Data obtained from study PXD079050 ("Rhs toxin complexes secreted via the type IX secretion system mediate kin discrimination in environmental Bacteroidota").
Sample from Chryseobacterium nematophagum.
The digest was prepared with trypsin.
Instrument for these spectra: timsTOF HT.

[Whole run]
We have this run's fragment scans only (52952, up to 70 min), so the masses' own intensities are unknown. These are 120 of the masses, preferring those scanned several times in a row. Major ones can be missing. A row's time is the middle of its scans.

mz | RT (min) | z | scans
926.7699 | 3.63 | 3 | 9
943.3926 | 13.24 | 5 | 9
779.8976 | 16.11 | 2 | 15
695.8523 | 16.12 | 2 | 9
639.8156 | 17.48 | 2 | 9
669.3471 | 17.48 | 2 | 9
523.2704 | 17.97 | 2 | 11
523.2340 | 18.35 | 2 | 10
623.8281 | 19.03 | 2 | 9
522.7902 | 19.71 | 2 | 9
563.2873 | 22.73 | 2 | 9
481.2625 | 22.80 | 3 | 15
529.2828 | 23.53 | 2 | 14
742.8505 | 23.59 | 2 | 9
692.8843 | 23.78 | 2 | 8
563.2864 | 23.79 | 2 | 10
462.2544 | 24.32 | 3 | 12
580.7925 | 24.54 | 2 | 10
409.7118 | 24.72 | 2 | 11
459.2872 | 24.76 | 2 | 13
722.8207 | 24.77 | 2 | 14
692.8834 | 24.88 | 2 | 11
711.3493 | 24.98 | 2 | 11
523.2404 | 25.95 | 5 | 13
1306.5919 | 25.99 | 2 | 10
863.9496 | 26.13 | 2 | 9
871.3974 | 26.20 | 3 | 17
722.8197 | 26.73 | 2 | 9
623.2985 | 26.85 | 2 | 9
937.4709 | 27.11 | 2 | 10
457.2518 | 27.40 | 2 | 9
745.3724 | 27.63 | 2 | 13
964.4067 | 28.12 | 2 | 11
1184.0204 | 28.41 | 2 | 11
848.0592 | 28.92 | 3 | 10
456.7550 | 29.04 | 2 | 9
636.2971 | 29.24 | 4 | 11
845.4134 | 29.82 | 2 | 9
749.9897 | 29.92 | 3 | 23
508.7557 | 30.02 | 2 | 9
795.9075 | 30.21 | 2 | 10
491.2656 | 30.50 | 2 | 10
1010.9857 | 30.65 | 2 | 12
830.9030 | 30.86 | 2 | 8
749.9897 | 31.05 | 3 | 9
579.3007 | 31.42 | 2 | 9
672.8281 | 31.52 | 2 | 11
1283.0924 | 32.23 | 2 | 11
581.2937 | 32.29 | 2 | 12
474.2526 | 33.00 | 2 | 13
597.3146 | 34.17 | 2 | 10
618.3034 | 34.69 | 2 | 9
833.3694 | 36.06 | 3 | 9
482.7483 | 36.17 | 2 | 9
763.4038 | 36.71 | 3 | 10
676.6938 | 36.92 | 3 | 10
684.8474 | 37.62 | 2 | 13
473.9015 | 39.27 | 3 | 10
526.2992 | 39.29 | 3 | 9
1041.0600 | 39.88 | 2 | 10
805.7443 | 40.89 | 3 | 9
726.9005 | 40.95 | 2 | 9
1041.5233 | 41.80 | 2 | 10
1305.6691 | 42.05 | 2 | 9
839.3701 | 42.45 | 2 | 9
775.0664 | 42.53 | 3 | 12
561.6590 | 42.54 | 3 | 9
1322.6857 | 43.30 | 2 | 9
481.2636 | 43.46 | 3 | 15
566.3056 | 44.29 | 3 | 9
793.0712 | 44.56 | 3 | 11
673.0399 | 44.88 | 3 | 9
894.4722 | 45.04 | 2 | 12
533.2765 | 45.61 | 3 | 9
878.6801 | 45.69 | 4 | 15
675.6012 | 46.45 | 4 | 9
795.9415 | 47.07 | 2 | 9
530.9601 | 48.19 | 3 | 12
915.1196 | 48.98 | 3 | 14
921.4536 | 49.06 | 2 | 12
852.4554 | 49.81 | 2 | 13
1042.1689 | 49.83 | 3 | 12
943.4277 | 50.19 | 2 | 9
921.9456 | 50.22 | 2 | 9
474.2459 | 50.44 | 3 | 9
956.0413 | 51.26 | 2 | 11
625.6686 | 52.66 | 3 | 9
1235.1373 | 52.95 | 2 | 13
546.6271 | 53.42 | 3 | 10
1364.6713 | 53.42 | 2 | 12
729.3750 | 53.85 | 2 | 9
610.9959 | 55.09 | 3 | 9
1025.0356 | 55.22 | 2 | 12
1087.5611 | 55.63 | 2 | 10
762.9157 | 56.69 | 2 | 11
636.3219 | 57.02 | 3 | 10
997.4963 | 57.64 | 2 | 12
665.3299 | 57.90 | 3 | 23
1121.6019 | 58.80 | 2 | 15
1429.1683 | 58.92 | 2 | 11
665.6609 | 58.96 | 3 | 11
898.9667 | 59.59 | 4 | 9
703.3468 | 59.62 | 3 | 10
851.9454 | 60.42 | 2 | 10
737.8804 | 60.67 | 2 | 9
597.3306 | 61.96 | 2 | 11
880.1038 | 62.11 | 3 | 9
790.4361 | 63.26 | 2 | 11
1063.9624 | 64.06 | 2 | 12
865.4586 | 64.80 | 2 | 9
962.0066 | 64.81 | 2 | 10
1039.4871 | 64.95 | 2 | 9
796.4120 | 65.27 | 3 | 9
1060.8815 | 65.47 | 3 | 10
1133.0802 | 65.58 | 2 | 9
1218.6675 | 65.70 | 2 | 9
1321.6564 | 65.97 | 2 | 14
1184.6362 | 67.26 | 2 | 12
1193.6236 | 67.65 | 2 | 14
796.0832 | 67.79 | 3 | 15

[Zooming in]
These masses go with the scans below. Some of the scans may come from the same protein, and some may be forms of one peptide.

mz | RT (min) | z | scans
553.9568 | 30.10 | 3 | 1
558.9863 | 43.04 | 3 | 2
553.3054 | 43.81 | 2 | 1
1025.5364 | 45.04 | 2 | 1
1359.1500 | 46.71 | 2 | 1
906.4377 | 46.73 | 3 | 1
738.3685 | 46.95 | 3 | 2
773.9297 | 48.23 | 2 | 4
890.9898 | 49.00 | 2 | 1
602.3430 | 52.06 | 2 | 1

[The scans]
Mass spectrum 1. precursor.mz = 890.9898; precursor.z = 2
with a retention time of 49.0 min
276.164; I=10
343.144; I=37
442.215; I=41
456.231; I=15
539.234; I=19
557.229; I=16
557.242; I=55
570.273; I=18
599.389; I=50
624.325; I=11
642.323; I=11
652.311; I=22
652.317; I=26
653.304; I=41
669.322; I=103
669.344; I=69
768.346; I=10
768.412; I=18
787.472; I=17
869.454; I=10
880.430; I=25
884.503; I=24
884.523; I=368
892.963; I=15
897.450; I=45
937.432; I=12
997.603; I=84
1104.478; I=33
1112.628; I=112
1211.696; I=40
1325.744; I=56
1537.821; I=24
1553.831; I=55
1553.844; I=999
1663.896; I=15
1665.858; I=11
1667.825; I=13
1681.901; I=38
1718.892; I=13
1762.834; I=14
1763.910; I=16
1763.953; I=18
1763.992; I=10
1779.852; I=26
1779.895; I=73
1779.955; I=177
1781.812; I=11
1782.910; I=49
Candidate: VQPMNVDLPSTPLITR (0.99)
Source protein: Gingipain domain-containing protein (D1632_07895, A0A3M7L9W7)
Peaks accounted for:
276.164 y2+
343.144 internal-PMN
442.215 internal-PMNV
456.231 b4+
557.242 internal-PMNVD
570.273 b5+
599.389 y5+
652.311 b6-NH3+
669.344 b6+
768.412 y14-H2O++
787.472 y7+
869.454 a8+
880.430 b8-NH3+
884.523 y8+
897.450 b8+
997.603 y9+
1112.628 y10+
1211.696 y11+
1325.744 y12+
1553.831 y14+
1663.896 y15-H2O+
1681.901 y15+

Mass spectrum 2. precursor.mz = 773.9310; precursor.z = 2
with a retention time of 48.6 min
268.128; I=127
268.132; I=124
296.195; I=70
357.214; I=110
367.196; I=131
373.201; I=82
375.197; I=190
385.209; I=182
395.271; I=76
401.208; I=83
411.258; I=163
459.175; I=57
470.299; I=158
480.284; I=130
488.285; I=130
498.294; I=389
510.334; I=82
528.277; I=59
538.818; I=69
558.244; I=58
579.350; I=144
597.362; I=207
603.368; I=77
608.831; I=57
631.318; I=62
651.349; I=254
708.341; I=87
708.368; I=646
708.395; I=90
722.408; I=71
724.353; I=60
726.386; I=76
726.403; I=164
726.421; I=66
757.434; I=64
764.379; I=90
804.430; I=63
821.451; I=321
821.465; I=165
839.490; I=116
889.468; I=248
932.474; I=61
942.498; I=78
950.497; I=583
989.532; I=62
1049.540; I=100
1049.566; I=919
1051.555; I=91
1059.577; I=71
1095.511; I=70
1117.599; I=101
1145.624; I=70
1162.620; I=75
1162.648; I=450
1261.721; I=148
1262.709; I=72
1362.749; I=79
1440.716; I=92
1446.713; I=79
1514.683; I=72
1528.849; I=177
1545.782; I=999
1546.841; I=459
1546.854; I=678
Candidate: SPTVLVELGYINNK (0.99)
Source protein: N-acetylmuramoyl-L-alanine amidase (D1632_06280, A0A3M7LB26)
Peaks accounted for:
268.128 b3-H2O+
357.214 a4+
367.196 b4-H2O+
375.197 y3+
385.209 b4+
411.258 internal-PTVL
470.299 a5+
480.284 b5-H2O+
488.285 y4+
498.294 b5+
510.334 internal-PTVLV
579.350 b6-H2O+
597.362 b6+
651.349 y5+
708.368 y6+
708.395 b7-H2O+
726.403 b7+
804.430 y7-NH3+
821.451 y7+
839.490 b8+
950.497 y8+
1049.566 y9+
1059.577 b10+
1145.624 y10-NH3+
1162.648 y10+
1261.721 y11+
1546.854 precursor+

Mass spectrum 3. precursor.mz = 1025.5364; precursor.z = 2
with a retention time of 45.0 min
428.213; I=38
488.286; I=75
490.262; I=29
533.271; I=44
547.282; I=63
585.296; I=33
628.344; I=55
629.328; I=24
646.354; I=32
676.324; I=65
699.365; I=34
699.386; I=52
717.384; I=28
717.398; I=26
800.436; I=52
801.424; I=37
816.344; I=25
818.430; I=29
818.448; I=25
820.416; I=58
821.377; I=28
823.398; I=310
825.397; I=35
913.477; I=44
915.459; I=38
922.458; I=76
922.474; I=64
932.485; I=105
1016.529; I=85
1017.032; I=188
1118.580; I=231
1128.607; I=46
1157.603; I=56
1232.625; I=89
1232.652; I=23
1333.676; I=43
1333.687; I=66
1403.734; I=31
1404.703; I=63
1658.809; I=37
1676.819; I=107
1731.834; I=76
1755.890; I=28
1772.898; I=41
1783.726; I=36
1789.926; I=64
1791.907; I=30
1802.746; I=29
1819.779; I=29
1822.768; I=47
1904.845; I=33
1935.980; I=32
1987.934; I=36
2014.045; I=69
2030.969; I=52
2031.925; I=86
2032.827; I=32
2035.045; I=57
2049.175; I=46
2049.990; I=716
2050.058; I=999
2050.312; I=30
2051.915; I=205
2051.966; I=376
Candidate: IFINGTATNPVVFEGTQNK (0.99)
Source protein: T9SS C-terminal target domain-containing protein (D1632_07340, A0A3M7LA58)
Peaks accounted for:
488.286 b4+
490.262 y4+
547.282 y5+
628.344 b6-H2O+
629.328 b6-NH3+
646.354 b6+
676.324 y6+
699.386 b7-H2O+
717.398 b7+
800.436 b8-H2O+
801.424 b8-NH3+
818.448 b8+
823.398 y7+
915.459 b9-NH3+
922.458 y8+
932.485 b9+
1016.529 precursor-H2O++
1017.032 precursor-NH3++
1118.580 y10+
1128.607 b11+
1232.625 y11+
1333.676 y12+
1404.703 y13+
1658.809 y16-H2O+
1676.819 y16+
1772.898 b17-NH3+
1789.926 b17+
2050.058 precursor+

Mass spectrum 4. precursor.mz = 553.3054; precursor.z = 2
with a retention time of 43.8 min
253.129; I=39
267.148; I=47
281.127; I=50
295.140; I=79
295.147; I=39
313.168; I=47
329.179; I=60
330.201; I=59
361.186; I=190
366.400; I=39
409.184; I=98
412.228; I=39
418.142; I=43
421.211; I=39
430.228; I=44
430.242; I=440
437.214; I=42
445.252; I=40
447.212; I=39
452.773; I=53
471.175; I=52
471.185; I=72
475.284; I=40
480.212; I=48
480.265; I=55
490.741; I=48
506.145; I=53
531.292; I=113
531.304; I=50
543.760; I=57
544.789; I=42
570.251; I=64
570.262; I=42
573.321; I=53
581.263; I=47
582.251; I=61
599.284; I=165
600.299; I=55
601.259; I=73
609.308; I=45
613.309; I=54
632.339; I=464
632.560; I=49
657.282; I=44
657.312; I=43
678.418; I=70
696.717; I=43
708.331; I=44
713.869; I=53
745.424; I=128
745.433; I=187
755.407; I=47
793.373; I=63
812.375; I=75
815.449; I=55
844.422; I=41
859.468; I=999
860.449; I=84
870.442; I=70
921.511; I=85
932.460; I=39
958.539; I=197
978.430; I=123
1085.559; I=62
Candidate: FVNITTPWK (0.99)
Source protein: T9SS C-terminal target domain-containing protein (D1632_07340, A0A3M7LA58)
Peaks accounted for:
329.179 internal-NIT
361.186 b3+
430.228 internal-NITT
430.242 y3+
531.292 y4+
544.789 precursor-NH3++
632.339 y5+
745.424 y6+
755.407 b7-H2O+
859.468 y7+
958.539 y8+

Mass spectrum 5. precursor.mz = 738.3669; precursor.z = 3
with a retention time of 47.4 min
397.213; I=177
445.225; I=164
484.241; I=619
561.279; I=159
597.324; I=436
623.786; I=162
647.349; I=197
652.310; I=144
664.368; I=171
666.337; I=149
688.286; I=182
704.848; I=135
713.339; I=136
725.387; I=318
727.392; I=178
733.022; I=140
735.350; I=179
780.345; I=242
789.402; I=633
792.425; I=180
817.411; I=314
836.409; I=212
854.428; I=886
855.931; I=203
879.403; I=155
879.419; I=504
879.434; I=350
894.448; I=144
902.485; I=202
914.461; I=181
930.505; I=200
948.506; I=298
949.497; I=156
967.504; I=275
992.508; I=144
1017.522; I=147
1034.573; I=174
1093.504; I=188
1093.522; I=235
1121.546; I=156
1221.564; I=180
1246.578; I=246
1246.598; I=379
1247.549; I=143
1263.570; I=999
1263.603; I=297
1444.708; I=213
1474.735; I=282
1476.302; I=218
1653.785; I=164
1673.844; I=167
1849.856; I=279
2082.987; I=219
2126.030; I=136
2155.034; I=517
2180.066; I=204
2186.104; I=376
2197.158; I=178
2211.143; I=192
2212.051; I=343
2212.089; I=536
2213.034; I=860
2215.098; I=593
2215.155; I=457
Candidate: no reliable match

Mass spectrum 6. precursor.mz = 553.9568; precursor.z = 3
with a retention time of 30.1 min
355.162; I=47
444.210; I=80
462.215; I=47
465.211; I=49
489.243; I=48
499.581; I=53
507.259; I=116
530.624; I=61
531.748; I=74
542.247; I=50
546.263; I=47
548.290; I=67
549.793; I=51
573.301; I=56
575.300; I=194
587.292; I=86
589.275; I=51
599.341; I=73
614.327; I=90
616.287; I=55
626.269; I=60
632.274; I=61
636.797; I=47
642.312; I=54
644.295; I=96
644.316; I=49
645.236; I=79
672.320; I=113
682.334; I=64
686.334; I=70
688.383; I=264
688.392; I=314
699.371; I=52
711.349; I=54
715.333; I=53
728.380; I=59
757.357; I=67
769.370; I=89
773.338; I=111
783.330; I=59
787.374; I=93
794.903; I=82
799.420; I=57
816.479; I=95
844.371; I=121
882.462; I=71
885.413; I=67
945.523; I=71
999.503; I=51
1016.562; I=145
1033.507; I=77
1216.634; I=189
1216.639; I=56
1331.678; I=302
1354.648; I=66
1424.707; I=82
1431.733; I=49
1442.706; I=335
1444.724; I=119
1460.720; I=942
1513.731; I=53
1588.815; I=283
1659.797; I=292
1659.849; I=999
Candidate: AKEDAEAEKLIEDAK (0.99)
Source protein: 3-methyl-2-oxobutanoate hydroxymethyltransferase (panB, A0A3M7TED0)
Peaks accounted for:
444.210 b4+
462.215 y4+
573.301 y10++
575.300 y5+
626.269 b6-H2O+
644.295 b6+
688.392 y6+
715.333 b7+
794.903 y14++
816.479 y7+
844.371 b8+
945.523 y8+
1016.562 y9+
1216.639 y11+
1331.678 y12+
1424.707 b13-H2O+
1442.706 b13+
1460.720 y13+
1513.731 b14+
1588.815 y14+
1659.849 precursor+

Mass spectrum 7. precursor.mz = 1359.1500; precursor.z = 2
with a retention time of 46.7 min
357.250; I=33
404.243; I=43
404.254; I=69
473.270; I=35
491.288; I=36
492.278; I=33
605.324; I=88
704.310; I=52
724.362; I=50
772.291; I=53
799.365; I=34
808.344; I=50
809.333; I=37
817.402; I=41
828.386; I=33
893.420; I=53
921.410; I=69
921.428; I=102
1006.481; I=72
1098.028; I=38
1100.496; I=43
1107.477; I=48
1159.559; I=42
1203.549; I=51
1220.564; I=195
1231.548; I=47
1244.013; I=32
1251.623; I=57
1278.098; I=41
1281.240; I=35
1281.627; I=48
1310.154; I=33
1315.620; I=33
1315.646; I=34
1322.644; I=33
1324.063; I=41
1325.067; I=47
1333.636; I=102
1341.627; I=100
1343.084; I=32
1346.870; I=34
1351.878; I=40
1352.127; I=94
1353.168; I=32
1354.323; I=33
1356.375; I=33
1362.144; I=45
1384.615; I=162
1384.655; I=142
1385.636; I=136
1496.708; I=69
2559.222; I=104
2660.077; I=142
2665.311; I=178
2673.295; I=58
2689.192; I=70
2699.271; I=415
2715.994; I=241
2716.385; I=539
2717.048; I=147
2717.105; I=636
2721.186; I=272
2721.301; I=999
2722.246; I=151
Candidate: SASGTSTSELGELIYGGTNTADNSGSIK (0.90)
Source protein: T9SS C-terminal target domain-containing protein (D1632_07340, A0A3M7LA58)
Peaks accounted for:
404.254 y4+
473.270 y5-H2O+
491.288 y5+
605.324 y6+
808.344 b9+
893.420 a10+
921.410 b10+
1006.481 y10+
1107.477 b12+
1203.549 y13-H2O+
1220.564 b13+
1315.620 y27++
1315.646 b14-H2O+
1333.636 b14+
1384.615 y14+
1496.708 b15+
2559.222 y26+

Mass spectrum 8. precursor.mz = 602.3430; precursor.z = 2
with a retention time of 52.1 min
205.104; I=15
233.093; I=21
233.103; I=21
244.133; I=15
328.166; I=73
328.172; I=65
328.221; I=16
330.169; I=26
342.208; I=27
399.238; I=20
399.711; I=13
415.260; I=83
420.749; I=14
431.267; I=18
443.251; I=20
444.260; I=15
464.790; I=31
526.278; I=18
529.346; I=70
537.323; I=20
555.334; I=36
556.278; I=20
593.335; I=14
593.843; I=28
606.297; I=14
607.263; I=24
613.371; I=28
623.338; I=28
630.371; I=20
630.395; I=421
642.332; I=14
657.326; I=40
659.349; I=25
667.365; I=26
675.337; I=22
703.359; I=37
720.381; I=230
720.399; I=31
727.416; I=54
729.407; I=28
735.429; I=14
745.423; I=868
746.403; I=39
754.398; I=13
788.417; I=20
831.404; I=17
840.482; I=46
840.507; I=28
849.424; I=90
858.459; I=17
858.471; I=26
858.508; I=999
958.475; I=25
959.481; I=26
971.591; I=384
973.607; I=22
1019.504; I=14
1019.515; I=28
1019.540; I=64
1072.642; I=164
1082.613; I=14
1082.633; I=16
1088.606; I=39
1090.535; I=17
Candidate: MTILDTIIQR (0.99)
Source protein: Indole-3-glycerol phosphate synthase (trpC, A0A3M7TLC3)
Peaks accounted for:
205.104 a2+
233.093 b2+
328.166 b3-H2O+
330.169 internal-LDT
399.238 y3-NH3+
420.749 y7-H2O++
443.251 internal-TILD
529.346 y4+
556.278 b5-H2O+
593.335 precursor-H2O++
613.371 y5-NH3+
630.395 y5+
657.326 b6-H2O+
675.337 b6+
727.416 y6-H2O+
745.423 y6+
788.417 b7+
858.508 y7+
971.591 y8+
1072.642 y9+

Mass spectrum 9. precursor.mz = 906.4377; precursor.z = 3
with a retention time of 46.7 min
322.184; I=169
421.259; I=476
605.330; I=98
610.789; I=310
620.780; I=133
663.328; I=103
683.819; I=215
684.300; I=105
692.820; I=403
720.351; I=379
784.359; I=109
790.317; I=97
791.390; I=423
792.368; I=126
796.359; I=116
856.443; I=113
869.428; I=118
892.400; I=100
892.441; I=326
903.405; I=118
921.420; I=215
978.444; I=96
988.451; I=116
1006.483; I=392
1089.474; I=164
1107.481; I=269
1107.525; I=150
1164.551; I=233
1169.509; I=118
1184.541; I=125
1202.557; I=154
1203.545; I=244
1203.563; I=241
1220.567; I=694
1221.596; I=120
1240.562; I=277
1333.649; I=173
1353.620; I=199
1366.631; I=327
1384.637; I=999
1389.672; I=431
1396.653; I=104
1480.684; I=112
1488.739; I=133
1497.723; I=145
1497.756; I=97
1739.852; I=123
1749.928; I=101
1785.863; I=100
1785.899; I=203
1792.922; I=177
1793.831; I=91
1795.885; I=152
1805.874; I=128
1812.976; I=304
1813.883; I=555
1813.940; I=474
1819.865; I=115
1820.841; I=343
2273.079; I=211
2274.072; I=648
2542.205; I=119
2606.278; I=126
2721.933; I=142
Same neutral mass as scan 7, at another charge and at about the same time. Shared peaks include scan 7's b10+, b12+, b13+, b14+, y6+, y10+ and y14+.
Candidate: SASGTSTSELGELIYGGTNTADNSGSIK (0.90)
Source protein: T9SS C-terminal target domain-containing protein (D1632_07340, A0A3M7LA58)
Peaks accounted for:
605.330 y6+
683.819 y14-H2O++
684.300 y14-NH3++
692.820 y14++
720.351 y7+
790.317 b9-H2O+
791.390 y8+
892.441 y9+
903.405 b10-H2O+
921.420 b10+
978.444 b11+
1006.483 y10+
1089.474 b12-H2O+
1107.481 b12+
1107.525 y11+
1164.551 y12+
1202.557 b13-H2O+
1203.563 y13-H2O+
1220.567 b13+
1333.649 b14+
1366.631 y14-H2O+
1384.637 y14+
1480.684 y15-NH3+
1497.723 y15+
1739.852 y17+
2542.205 y26-NH3+

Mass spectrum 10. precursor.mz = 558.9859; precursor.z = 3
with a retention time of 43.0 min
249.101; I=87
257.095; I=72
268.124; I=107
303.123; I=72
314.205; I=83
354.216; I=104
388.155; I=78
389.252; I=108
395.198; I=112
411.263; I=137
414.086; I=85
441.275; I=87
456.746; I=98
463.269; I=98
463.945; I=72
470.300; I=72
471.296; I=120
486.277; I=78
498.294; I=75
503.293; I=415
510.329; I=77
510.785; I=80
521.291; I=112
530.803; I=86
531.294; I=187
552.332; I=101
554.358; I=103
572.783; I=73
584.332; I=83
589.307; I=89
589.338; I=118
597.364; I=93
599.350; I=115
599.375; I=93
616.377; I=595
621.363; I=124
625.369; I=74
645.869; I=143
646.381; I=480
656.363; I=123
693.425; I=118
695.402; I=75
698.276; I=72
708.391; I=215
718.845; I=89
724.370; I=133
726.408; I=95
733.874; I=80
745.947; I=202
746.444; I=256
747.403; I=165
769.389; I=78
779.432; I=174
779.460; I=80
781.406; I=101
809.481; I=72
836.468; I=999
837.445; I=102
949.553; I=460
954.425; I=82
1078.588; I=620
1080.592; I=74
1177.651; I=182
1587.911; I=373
Relative to scan 2, this peptide measures about 128.09 Da heavier. Recurring here: scan 2's b5+, b6+ and b7+. Moved by the same mass: scan 2's y3+ to 503.293 (y4+ here), y4+ to 616.377 (y5+ here), y5+ to 779.432 (y6+ here), y6+ to 836.468 (y7+ here), y7+ to 949.553 (y8+ here).
Candidate: SPTVLVELGYINNKK (0.99)
Source protein: N-acetylmuramoyl-L-alanine amidase (D1632_06280, A0A3M7LB26)
Peaks accounted for:
268.124 b3-H2O+
389.252 y3+
411.263 internal-PTVL
441.275 internal-VLVE
463.945 y12+++
470.300 a5+
486.277 y4-NH3+
498.294 b5+
503.293 y4+
510.329 internal-PTVLV
530.803 y9-H2O++
531.294 y9-NH3++
589.338 y10++
597.364 b6+
599.350 y5-NH3+
616.377 y5+
645.869 y11++
695.402 y12++
708.391 b7-H2O+
726.408 b7+
745.947 y13++
746.444 y13++ 13C
779.432 y6+
836.468 y7+
949.553 y8+
1078.588 y9+
1177.651 y10+
1587.911 y14+

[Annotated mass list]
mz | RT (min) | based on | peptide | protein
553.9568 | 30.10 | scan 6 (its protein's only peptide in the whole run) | AKEDAEAEKLIEDAK | panB (rests on one peptide)
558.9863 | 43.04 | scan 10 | SPTVLVELGYINNKK | N-acetylmuramoyl-L-alanine amidase (A0A3M7LB26)
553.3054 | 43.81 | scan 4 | FVNITTPWK | T9SS C-terminal target domain-containing protein (A0A3M7LA58)
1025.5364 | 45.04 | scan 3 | IFINGTATNPVVFEGTQNK | T9SS C-terminal target domain-containing protein (A0A3M7LA58)
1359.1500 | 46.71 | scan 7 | SASGTSTSELGELIYGGTNTADNSGSIK | T9SS C-terminal target domain-containing protein (A0A3M7LA58)
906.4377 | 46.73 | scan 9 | SASGTSTSELGELIYGGTNTADNSGSIK | T9SS C-terminal target domain-containing protein (A0A3M7LA58)
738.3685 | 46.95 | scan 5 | unassigned | -
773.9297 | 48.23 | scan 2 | SPTVLVELGYINNK | N-acetylmuramoyl-L-alanine amidase (A0A3M7LB26)
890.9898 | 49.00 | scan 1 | VQPMNVDLPSTPLITR | Gingipain domain-containing protein (A0A3M7L9W7)
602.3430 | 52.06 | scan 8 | MTILDTIIQR | trpC

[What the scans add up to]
- Scans 2 and 10: 2 peptides of N-acetylmuramoyl-L-alanine amidase (D1632_06280, A0A3M7LB26). These scans cover residues 154-168 of its 193 residues.
- Scans 3, 4, 7 and 9: 3 peptides of T9SS C-terminal target domain-containing protein (D1632_07340, A0A3M7LA58). These scans cover residues 100-118, 136-163 and 344-352 of its 399 residues.